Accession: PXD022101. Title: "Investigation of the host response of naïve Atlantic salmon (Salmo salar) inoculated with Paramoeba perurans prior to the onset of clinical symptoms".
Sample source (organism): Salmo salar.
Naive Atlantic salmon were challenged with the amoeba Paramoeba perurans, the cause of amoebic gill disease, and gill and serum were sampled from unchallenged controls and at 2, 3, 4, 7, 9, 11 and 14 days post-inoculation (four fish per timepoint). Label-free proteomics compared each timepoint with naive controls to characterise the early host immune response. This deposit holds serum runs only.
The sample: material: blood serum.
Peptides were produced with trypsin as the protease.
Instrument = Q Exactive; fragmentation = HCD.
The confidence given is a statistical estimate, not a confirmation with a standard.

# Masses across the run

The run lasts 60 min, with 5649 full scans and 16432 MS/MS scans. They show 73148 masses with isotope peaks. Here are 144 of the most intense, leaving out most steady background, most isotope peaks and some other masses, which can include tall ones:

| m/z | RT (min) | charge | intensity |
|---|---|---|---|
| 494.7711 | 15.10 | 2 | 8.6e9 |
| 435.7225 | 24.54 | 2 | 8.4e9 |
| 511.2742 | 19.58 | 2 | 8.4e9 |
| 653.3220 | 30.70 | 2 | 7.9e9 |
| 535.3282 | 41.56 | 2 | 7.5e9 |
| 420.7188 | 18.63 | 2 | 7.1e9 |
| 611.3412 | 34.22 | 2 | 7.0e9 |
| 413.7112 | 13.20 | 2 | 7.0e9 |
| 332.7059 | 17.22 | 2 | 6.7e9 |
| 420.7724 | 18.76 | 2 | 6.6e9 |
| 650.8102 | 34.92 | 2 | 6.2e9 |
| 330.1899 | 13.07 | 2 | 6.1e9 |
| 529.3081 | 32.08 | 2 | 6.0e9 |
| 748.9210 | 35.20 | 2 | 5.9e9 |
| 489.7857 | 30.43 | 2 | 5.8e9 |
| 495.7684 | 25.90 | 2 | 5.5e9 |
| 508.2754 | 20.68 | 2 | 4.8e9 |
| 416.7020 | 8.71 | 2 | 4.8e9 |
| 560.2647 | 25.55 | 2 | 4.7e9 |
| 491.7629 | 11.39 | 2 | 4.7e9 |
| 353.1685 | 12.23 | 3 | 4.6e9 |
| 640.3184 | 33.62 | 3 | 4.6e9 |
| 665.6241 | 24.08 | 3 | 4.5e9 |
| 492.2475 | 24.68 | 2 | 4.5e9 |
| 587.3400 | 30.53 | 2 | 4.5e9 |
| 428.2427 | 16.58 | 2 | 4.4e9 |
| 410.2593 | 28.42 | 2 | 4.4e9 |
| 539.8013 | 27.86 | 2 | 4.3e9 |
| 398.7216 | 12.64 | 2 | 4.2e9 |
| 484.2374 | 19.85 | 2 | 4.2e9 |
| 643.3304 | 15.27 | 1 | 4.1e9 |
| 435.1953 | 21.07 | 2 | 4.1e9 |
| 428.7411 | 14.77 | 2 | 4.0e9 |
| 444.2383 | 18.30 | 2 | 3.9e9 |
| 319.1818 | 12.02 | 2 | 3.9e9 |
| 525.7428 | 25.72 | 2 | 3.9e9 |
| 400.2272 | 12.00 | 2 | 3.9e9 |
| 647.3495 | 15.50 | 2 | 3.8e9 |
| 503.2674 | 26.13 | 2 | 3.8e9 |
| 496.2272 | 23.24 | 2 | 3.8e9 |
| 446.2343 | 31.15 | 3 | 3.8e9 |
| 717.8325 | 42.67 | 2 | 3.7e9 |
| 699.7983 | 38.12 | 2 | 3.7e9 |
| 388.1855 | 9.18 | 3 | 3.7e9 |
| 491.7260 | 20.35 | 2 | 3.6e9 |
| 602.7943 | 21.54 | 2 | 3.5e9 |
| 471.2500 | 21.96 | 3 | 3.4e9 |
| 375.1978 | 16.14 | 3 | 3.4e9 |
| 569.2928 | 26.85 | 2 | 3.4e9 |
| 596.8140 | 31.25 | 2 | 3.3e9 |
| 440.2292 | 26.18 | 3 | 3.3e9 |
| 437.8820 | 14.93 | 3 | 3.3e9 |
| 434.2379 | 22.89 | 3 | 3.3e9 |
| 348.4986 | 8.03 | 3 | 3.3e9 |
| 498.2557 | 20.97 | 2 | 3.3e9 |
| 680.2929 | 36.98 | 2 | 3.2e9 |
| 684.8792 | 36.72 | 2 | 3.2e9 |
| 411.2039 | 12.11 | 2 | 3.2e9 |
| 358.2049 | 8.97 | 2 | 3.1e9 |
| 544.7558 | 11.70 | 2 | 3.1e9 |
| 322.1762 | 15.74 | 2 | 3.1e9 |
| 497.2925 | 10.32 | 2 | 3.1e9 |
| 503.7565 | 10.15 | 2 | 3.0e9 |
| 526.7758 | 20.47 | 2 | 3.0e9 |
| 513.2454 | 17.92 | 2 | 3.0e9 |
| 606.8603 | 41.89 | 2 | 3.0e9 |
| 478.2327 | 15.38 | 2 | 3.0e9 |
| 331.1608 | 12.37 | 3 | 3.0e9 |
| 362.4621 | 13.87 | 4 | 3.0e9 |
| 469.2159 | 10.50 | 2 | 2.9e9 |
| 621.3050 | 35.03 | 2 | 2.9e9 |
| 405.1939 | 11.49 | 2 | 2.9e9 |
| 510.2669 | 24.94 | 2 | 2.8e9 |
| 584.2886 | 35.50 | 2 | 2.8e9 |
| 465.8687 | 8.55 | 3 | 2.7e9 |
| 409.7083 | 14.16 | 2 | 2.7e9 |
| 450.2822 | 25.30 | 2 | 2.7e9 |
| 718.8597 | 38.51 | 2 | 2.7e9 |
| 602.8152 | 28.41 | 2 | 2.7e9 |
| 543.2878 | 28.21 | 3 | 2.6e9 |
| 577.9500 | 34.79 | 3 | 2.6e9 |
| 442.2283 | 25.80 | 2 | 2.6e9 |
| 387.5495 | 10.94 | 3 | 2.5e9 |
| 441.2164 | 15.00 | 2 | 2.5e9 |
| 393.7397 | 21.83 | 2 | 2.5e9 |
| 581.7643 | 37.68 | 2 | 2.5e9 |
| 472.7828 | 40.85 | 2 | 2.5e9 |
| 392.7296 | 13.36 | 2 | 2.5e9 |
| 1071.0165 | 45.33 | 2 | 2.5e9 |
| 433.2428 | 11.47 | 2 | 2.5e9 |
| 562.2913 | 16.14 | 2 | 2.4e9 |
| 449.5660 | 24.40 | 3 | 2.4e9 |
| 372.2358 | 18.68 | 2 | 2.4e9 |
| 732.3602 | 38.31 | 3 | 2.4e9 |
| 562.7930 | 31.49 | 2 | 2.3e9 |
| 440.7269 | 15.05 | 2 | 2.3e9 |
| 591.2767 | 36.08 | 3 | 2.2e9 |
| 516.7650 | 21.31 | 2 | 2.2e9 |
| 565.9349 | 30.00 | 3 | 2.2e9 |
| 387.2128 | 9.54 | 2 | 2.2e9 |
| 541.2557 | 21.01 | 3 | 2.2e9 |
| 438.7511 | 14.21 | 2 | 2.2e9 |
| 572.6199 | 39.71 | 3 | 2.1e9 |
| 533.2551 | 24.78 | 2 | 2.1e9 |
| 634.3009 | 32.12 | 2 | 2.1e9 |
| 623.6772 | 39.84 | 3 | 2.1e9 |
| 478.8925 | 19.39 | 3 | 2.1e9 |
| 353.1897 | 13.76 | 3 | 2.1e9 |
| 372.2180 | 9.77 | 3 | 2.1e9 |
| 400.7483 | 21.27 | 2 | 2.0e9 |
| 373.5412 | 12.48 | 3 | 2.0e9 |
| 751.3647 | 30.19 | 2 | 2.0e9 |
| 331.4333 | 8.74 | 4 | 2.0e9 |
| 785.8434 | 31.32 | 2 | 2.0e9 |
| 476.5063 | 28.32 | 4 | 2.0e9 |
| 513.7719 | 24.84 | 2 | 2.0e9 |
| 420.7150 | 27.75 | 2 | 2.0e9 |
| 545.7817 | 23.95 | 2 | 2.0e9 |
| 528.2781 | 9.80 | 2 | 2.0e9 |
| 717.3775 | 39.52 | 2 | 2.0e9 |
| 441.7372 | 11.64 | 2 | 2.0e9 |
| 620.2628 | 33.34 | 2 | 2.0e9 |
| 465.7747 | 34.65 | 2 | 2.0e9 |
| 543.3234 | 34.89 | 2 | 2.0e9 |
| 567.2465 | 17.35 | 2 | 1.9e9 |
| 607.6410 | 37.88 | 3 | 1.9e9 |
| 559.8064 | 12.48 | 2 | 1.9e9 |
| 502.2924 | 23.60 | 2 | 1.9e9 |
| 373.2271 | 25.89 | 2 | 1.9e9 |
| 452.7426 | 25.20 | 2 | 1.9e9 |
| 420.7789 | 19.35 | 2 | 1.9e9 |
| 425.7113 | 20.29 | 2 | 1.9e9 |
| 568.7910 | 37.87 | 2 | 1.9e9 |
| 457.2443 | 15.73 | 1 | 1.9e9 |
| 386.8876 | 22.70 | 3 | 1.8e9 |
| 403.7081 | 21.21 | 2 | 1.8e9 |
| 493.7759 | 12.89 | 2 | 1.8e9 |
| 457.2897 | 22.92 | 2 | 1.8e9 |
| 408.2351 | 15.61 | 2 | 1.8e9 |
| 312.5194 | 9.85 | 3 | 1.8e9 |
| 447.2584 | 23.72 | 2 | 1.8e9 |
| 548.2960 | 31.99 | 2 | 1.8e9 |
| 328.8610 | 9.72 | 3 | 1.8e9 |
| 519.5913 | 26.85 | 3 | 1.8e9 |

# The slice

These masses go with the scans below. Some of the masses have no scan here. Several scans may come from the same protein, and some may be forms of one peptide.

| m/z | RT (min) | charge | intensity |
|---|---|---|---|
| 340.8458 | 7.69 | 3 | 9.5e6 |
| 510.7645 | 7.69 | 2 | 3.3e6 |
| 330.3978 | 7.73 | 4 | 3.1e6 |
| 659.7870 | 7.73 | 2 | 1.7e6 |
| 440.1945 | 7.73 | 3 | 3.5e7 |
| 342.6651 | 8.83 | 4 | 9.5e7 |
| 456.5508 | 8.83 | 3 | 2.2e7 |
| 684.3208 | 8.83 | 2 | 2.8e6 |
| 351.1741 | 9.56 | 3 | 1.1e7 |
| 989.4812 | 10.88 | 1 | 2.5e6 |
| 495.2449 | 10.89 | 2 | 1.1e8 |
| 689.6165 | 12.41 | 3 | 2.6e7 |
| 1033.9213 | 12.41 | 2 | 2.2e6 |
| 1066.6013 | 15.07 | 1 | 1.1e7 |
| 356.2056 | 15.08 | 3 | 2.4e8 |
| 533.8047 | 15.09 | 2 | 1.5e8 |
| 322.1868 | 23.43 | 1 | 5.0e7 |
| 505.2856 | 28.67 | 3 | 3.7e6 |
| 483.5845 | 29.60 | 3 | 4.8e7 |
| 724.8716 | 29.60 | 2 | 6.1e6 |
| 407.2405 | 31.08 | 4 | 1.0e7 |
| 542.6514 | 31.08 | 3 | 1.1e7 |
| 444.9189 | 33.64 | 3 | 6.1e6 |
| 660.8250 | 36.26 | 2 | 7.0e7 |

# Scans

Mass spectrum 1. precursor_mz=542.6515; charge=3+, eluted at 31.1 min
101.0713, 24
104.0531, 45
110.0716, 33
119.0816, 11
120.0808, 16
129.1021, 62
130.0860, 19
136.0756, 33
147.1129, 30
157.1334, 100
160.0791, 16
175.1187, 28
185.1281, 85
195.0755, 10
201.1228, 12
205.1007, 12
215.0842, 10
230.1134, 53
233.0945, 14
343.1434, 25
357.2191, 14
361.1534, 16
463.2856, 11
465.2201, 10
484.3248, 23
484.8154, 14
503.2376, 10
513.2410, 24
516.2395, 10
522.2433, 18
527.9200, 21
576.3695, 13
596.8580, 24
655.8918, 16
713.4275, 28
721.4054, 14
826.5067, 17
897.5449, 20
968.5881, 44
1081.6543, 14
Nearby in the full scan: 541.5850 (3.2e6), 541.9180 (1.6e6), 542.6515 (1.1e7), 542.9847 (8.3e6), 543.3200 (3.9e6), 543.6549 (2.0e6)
What it could be:
  LAMTQIAAIHISTKK (99%)
Fragment assignments: 101.0713 -> Q immonium | 104.0531 -> M immonium | 110.0716 -> H immonium | 129.1021 -> y1-H2O | 130.0860 -> y1-NH3 | 147.1129 -> y1 | 157.1334 -> a2 | 185.1281 -> b2 | 201.1228 -> int IS | 205.1007 -> int MT-CO | 215.0842 -> int MT-H2O | 230.1134 -> int TQ | 233.0945 -> int MT | 343.1434 -> int MTQ-H2O | 357.2191 -> y6++ | 361.1534 -> int MTQ | 463.2856 -> y4 | 576.3695 -> y5 | 596.8580 -> y11-NH3++ | 655.8918 -> y12++ | 713.4275 -> y6 | 721.4054 -> y13++ | 826.5067 -> y7 | 897.5449 -> y8 | 968.5881 -> y9 | 1081.6543 -> y10

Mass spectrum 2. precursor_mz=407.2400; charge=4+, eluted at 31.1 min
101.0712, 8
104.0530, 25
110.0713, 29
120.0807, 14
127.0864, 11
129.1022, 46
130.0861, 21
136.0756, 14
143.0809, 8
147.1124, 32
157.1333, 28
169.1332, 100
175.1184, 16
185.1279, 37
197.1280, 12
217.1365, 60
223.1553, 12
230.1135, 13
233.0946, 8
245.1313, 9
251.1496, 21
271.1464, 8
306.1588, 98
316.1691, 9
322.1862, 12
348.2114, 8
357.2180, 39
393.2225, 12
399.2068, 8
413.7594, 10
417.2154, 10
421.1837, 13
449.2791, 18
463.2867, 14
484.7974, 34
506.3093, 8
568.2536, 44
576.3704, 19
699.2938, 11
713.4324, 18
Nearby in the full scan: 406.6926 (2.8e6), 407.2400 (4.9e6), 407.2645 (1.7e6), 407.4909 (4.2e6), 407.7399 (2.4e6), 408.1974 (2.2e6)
The same neutral mass as scan 1, in a different charge state and at about the same time. Shared peaks include scan 1's b2, y1, y4, y5, y6 and y6++.
What it could be:
  LAMTQIAAIHISTKK (99%)
Fragment assignments: 101.0712 -> Q immonium | 104.0530 -> M immonium | 110.0713 -> H immonium | 129.1022 -> y1-H2O | 130.0861 -> y1-NH3 | 147.1124 -> y1 | 157.1333 -> a2 | 185.1279 -> b2 | 316.1691 -> b3 | 322.1862 -> int AIH | 348.2114 -> y6-H2O++ | 357.2180 -> y6++ | 393.2225 -> int AAIH | 399.2068 -> b4-H2O | 413.7594 -> y7++ | 417.2154 -> b4 | 449.2791 -> y8++ | 463.2867 -> y4 | 484.7974 -> y9++ | 576.3704 -> y5 | 713.4324 -> y6

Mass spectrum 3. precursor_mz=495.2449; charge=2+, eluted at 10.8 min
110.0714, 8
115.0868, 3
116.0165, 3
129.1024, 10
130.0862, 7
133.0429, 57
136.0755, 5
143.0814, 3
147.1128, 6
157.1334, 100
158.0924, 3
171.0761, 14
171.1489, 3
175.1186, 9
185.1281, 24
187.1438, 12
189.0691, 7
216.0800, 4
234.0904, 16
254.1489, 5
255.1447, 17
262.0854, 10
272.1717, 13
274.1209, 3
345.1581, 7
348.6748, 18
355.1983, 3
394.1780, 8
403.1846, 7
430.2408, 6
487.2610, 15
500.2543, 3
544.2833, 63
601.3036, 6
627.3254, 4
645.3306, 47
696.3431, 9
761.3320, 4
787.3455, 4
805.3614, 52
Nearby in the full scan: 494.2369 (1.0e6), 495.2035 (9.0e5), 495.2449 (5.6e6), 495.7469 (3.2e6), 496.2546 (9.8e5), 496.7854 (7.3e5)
What it could be:
  AIC[Carbamidomethyl]TGGGTPR (99%)
Fragment assignments: 133.0429 -> C(cam) immonium | 157.1334 -> a2 | 158.0924 -> y1-NH3 | 175.1186 -> y1 | 185.1281 -> b2 | 234.0904 -> int C[Carbamidomethyl]T-CO | 255.1447 -> y2-NH3 | 262.0854 -> int C[Carbamidomethyl]T | 272.1717 -> y2 | 274.1209 -> int IC[Carbamidomethyl] | 345.1581 -> b3 | 394.1780 -> y8-H2O++ | 403.1846 -> y8++ | 430.2408 -> y4 | 487.2610 -> y5 | 544.2833 -> y6 | 627.3254 -> y7-H2O | 645.3306 -> y7 | 787.3455 -> y8-H2O | 805.3614 -> y8

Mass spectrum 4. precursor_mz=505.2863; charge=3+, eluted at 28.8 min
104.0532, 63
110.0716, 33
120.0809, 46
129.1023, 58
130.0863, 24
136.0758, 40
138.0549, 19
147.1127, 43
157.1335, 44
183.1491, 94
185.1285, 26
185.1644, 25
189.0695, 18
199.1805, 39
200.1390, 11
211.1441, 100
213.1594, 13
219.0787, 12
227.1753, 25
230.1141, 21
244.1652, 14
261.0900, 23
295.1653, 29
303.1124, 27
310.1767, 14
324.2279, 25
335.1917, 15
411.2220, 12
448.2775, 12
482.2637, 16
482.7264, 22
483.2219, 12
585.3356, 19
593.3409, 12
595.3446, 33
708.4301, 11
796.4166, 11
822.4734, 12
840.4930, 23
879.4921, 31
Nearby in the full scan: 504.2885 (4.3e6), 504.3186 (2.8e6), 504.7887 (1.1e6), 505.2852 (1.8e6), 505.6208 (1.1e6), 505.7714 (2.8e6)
What it could be:
  LAM[Oxidation]TQIAAIHISTK (90%)
Fragment assignments: 104.0532 -> M immonium | 110.0716 -> H immonium | 129.1023 -> y1-H2O | 130.0863 -> y1-NH3 | 147.1127 -> y1 | 157.1335 -> a2 | 185.1285 -> b2 | 335.1917 -> y3 | 448.2775 -> y4 | 585.3356 -> y5 | 840.4930 -> y8

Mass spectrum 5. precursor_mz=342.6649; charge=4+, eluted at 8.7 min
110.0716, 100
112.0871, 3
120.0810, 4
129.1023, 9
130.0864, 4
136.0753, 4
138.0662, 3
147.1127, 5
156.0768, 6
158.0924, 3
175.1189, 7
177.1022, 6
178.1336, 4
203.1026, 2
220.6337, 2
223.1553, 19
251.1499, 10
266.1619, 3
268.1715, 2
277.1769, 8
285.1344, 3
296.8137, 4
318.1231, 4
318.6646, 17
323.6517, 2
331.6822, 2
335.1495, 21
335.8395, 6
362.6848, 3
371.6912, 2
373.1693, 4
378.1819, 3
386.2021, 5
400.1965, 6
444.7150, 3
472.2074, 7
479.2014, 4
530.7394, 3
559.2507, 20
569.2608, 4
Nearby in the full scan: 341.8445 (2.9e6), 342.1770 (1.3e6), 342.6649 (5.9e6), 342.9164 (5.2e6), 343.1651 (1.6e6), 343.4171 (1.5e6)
What it could be:
  HIGGDRYPHC[Carbamidomethyl]R (99%)
Fragment assignments: 110.0716 -> H immonium | 112.0871 -> R-NH3 immonium | 136.0753 -> Y immonium | 158.0924 -> y1-NH3 | 175.1189 -> y1 | 223.1553 -> a2 | 251.1499 -> b2 | 285.1344 -> y4++ | 296.8137 -> y6+++ | 318.1231 -> y2-NH3 | 318.6646 -> b6++ | 335.1495 -> y2 | 373.1693 -> y9+++ | 400.1965 -> b7++ | 444.7150 -> y6++ | 472.2074 -> y3 | 530.7394 -> y8++ | 559.2507 -> y9++ | 569.2608 -> y4

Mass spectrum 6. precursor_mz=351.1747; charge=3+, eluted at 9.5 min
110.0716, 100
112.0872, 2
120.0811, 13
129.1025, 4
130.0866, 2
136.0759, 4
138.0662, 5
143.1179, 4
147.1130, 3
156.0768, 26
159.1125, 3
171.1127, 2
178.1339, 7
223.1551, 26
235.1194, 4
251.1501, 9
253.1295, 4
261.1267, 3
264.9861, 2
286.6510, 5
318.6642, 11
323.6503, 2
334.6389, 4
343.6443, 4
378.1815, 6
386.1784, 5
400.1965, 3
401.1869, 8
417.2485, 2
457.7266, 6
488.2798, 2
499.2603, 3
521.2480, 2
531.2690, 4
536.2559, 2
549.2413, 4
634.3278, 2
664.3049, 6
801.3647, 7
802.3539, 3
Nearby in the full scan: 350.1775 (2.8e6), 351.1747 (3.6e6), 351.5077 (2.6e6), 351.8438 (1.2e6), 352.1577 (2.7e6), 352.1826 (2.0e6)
Compared with scan 5, this peptide measures about 316.13 Da lighter. Recurring here: scan 5's b2, b6++ and b7++. Shifted by that mass, divided by the ion's charge: scan 5's y3 to 156.0768 (y1 here), y4 to 253.1295 (y2 here), y6++ to 286.6510 (y4++ here), y9++ to 401.1869 (y7++ here).
What it could be:
  HIGGDRYPH (99%)
Fragment assignments: 110.0716 -> H immonium | 112.0872 -> R-NH3 immonium | 136.0759 -> Y immonium | 138.0662 -> y1-H2O | 143.1179 -> int IG-CO | 156.0768 -> y1 | 171.1127 -> int IG | 223.1551 -> a2 | 235.1194 -> y2-H2O | 251.1501 -> b2 | 253.1295 -> y2 | 286.6510 -> y4++ | 318.6642 -> b6++ | 386.1784 -> int GGDR | 400.1965 -> b7++ | 401.1869 -> y7++ | 457.7266 -> y8++ | 801.3647 -> y7

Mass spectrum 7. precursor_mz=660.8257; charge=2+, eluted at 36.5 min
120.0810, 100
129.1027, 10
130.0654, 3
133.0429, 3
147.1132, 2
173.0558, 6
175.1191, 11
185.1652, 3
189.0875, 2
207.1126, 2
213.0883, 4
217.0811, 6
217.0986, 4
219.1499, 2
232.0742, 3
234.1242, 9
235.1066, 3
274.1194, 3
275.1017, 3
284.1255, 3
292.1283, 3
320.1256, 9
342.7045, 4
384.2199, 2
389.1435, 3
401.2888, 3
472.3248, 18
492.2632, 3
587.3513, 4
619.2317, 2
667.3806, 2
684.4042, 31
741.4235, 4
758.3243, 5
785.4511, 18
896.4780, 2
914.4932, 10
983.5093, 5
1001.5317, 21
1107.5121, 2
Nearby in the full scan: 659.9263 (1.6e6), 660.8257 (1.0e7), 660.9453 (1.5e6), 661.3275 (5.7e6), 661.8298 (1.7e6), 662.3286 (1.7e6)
What it could be:
  DGFSETPDALIR (99%)
Fragment assignments: 120.0810 -> F immonium | 173.0558 -> b2 | 175.1191 -> y1 | 189.0875 -> int SE-CO | 207.1126 -> int FS-CO | 213.0883 -> int PD | 217.0811 -> int SE | 217.0986 -> int FS-H2O | 235.1066 -> int FS | 284.1255 -> int PDA | 292.1283 -> a3 | 320.1256 -> b3 | 342.7045 -> y6++ | 384.2199 -> y7-H2O++ | 389.1435 -> b4-H2O | 401.2888 -> y3 | 472.3248 -> y4 | 492.2632 -> y9-H2O++ | 587.3513 -> y5 | 619.2317 -> b6-H2O | 667.3806 -> y6-NH3 | 684.4042 -> y6 | 785.4511 -> y7 | 896.4780 -> y8-H2O | 914.4932 -> y8 | 983.5093 -> y9-H2O | 1001.5317 -> y9

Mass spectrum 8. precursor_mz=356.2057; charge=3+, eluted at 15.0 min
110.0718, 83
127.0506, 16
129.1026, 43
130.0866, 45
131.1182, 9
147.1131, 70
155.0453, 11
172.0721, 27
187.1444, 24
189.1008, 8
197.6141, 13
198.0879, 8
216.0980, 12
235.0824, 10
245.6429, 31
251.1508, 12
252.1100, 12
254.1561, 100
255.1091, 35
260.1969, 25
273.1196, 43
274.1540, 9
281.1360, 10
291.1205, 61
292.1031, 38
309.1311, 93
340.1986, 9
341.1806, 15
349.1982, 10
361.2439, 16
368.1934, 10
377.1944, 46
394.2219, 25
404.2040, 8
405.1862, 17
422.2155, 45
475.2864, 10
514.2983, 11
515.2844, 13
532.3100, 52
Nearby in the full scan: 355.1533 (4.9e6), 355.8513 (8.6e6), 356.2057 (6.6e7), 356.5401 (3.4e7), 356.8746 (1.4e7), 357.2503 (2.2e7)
What it could be:
  GNHLIGNTIK (99%)
Fragment assignments: 110.0718 -> H immonium | 129.1026 -> y1-H2O | 130.0866 -> y1-NH3 | 147.1131 -> y1 | 155.0453 -> b2-NH3 | 172.0721 -> b2 | 198.0879 -> int NT-H2O | 216.0980 -> int NT | 251.1508 -> int HL | 252.1100 -> int NH | 255.1091 -> int GNT-H2O | 260.1969 -> y2 | 273.1196 -> int GNT | 281.1360 -> a3 | 291.1205 -> b3-H2O | 292.1031 -> b3-NH3 | 309.1311 -> b3 | 361.2439 -> y3 | 394.2219 -> a4 | 405.1862 -> b4-NH3 | 422.2155 -> b4 | 475.2864 -> y4 | 514.2983 -> y5-H2O | 515.2844 -> y5-NH3 | 532.3100 -> y5

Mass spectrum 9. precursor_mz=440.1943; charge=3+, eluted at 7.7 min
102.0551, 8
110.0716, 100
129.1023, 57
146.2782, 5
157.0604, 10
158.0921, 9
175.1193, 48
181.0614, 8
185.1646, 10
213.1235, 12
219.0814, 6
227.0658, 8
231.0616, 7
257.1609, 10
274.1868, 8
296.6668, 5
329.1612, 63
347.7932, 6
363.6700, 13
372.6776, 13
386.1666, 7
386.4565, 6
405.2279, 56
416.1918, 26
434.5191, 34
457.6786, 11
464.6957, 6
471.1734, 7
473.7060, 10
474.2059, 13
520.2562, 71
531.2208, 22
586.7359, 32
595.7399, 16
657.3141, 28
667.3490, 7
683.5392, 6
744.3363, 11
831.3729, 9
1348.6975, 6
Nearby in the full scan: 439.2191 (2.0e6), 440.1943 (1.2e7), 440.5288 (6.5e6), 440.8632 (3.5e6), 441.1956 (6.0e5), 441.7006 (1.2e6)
What it could be:
  KEDDSSHDMVR (99%)
Fragment assignments: 102.0551 -> E immonium | 110.0716 -> H immonium | 158.0921 -> y1-NH3 | 175.1193 -> y1 | 231.0616 -> int DD | 257.1609 -> y2-NH3 | 274.1868 -> y2 | 329.1612 -> y5++ | 363.6700 -> y6-H2O++ | 372.6776 -> y6++ | 405.2279 -> y3 | 416.1918 -> y7++ | 434.5191 -> parent-NH3+++ | 457.6786 -> b8++ | 464.6957 -> y8-H2O++ | 471.1734 -> b4-NH3 | 473.7060 -> y8++ | 520.2562 -> y4 | 531.2208 -> y9++ | 586.7359 -> y10-H2O++ | 595.7399 -> y10++ | 657.3141 -> y5 | 744.3363 -> y6 | 831.3729 -> y7

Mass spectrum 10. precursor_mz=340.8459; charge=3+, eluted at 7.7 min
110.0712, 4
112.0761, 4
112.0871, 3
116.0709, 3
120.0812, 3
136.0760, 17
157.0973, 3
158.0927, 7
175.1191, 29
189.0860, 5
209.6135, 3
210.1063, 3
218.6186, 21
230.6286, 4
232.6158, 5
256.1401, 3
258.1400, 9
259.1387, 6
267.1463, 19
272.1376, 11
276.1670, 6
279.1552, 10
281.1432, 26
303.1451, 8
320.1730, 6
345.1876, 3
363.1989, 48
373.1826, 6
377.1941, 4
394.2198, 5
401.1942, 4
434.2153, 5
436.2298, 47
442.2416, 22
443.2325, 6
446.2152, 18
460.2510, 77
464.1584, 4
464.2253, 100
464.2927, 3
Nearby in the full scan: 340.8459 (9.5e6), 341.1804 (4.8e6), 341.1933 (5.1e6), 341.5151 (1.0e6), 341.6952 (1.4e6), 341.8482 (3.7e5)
What it could be:
  YRGSPPSTR (99%)
Fragment assignments: 112.0871 -> R-NH3 immonium | 136.0760 -> Y immonium | 158.0927 -> y1-NH3 | 175.1191 -> y1 | 189.0860 -> int ST | 230.6286 -> y4++ | 232.6158 -> b4++ | 259.1387 -> y2-NH3 | 272.1376 -> b5-H2O++ | 276.1670 -> y2 | 279.1552 -> y5++ | 281.1432 -> b5++ | 303.1451 -> b2-NH3 | 320.1730 -> b2 | 345.1876 -> y3-H2O | 363.1989 -> y3 | 373.1826 -> b7++ | 377.1941 -> b3 | 436.2298 -> a4 | 442.2416 -> y4-H2O | 446.2152 -> b4-H2O | 460.2510 -> y4 | 464.2253 -> b4

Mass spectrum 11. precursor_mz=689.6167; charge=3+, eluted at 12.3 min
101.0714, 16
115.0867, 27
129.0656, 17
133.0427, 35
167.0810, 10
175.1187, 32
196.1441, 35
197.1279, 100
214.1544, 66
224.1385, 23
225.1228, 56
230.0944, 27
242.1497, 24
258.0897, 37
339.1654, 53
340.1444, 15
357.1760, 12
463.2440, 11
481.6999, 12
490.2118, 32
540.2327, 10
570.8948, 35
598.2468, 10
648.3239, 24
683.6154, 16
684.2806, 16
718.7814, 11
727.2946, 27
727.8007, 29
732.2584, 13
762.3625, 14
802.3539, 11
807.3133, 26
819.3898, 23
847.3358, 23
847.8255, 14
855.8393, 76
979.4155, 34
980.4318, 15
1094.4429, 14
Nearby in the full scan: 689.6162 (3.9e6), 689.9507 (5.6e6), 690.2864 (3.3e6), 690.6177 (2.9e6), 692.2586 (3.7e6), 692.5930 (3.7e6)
What it could be:
  QLDPC[Carbamidomethyl]SGNTDC[Carbamidomethyl]GNGQC[Carbamidomethyl]KR (99%)
Fragment assignments: 101.0714 -> a1 | 133.0427 -> C(cam) immonium | 175.1187 -> y1 | 214.1544 -> a2 | 224.1385 -> b2-H2O | 225.1228 -> b2-NH3 | 230.0944 -> int PC[Carbamidomethyl]-CO | 242.1497 -> b2 | 258.0897 -> int PC[Carbamidomethyl] | 339.1654 -> b3-H2O | 357.1760 -> b3 | 463.2440 -> y3 | 481.6999 -> y8-NH3++ | 490.2118 -> y8++ | 570.8948 -> y15+++ | 598.2468 -> y10++ | 648.3239 -> y5 | 683.6154 -> parent-H2O+++ | 718.7814 -> y13-NH3++ | 727.2946 -> y13++ | 727.8007 -> y13++ M+1 | 762.3625 -> y6 | 802.3539 -> y7-NH3 | 807.3133 -> y14++ | 819.3898 -> y7 | 855.8393 -> y15++ | 979.4155 -> y8 | 1094.4429 -> y9

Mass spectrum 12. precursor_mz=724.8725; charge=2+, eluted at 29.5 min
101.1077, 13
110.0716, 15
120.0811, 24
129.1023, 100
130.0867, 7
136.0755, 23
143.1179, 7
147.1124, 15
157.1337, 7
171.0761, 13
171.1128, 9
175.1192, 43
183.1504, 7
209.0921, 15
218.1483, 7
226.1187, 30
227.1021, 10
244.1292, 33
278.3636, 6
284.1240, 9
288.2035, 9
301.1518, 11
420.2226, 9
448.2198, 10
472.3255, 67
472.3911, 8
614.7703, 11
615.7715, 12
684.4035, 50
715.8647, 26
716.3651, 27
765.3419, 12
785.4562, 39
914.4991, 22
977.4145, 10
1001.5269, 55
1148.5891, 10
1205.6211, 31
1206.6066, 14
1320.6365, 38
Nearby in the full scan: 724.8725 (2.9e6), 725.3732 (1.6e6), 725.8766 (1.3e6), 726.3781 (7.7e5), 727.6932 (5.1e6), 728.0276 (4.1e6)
Relative to scan 7, this peptide measures about 128.09 Da heavier. The peaks in common include that scan's y1, y4, y6, y7, y8 and y9. Shifted by that mass: that scan's b2 to 301.1518 (b3 here), b3 to 448.2198 (b4 here).
What it could be:
  KDGFSETPDALIR (99%)
Fragment assignments: 101.1077 -> a1 | 120.0811 -> F immonium | 175.1192 -> y1 | 226.1187 -> b2-H2O | 227.1021 -> b2-NH3 | 244.1292 -> b2 | 284.1240 -> b3-NH3 | 288.2035 -> y2 | 301.1518 -> b3 | 420.2226 -> a4 | 448.2198 -> b4 | 472.3255 -> y4 | 684.4035 -> y6 | 715.8647 -> parent-H2O++ | 716.3651 -> parent-NH3++ | 765.3419 -> b7 | 785.4562 -> y7 | 914.4991 -> y8 | 977.4145 -> b9 | 1001.5269 -> y9 | 1148.5891 -> y10 | 1205.6211 -> y11 | 1320.6365 -> y12

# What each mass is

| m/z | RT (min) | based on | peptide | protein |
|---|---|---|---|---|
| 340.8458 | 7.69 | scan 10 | YRGSPPSTR | Ribonuclease-like 3 (A0A1S3RS25) |
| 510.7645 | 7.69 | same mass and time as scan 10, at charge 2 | YRGSPPSTR | Ribonuclease-like 3 (A0A1S3RS25) |
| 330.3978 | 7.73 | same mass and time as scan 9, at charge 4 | KEDDSSHDMVR | EGF-like domain-containing protein (A0A1S3S0Q1) |
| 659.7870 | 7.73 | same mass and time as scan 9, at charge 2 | KEDDSSHDMVR | EGF-like domain-containing protein (A0A1S3S0Q1) |
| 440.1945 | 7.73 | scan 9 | KEDDSSHDMVR | EGF-like domain-containing protein (A0A1S3S0Q1) |
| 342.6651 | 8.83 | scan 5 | HIGGDRYPHC[Carbamidomethyl]R | Ribonuclease-like 3 (A0A1S3RS25) |
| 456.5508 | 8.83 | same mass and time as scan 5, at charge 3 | HIGGDRYPHC[Carbamidomethyl]R | Ribonuclease-like 3 (A0A1S3RS25) |
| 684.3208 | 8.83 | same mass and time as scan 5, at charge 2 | HIGGDRYPHC[Carbamidomethyl]R | Ribonuclease-like 3 (A0A1S3RS25) |
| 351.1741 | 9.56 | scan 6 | HIGGDRYPH | Ribonuclease-like 3 (A0A1S3RS25) |
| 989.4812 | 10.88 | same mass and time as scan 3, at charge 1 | AIC[Carbamidomethyl]TGGGTPR | Ribonuclease-like 3 (A0A1S3RS25) |
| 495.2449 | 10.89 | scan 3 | AIC[Carbamidomethyl]TGGGTPR | Ribonuclease-like 3 (A0A1S3RS25) |
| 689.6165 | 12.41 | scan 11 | QLDPC[Carbamidomethyl]SGNTDC[Carbamidomethyl]GNGQC[Carbamidomethyl]KR | EGF-like domain-containing protein (A0A1S3S0Q1) |
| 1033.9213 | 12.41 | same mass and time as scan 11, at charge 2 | QLDPC[Carbamidomethyl]SGNTDC[Carbamidomethyl]GNGQC[Carbamidomethyl]KR | EGF-like domain-containing protein (A0A1S3S0Q1) |
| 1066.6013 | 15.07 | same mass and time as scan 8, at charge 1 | GNHLIGNTIK | EGF-like domain-containing protein (A0A1S3S0Q1) |
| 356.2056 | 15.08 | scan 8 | GNHLIGNTIK | EGF-like domain-containing protein (A0A1S3S0Q1) |
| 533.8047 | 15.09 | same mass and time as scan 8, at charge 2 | GNHLIGNTIK | EGF-like domain-containing protein (A0A1S3S0Q1) |
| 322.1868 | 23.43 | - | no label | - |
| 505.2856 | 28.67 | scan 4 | LAM[Oxidation]TQIAAIHISTK | EGF-like domain-containing protein (A0A1S3S0Q1) |
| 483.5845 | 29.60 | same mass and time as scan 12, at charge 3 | KDGFSETPDALIR | EGF-like domain-containing protein (A0A1S3S0Q1) |
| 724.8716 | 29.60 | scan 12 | KDGFSETPDALIR | EGF-like domain-containing protein (A0A1S3S0Q1) |
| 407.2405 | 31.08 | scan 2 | LAMTQIAAIHISTKK | EGF-like domain-containing protein (A0A1S3S0Q1) |
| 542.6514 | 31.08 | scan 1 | LAMTQIAAIHISTKK | EGF-like domain-containing protein (A0A1S3S0Q1) |
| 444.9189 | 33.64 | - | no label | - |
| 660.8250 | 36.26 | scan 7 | DGFSETPDALIR | EGF-like domain-containing protein (A0A1S3S0Q1) |

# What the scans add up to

- Scans 1, 2, 4, 7, 8, 9, 11 and 12: 7 peptides of EGF-like domain-containing protein (LOC106606371, A0A1S3S0Q1). These scans cover residues 323-333, 352-361, 399-425 and 445-462 of its 512 residues.
- Scans 3, 5, 6 and 10: 4 peptides of Ribonuclease-like 3 (LOC106604501, A0A1S3RS25). These scans cover residues 80-89 and 107-126 of its 147 residues.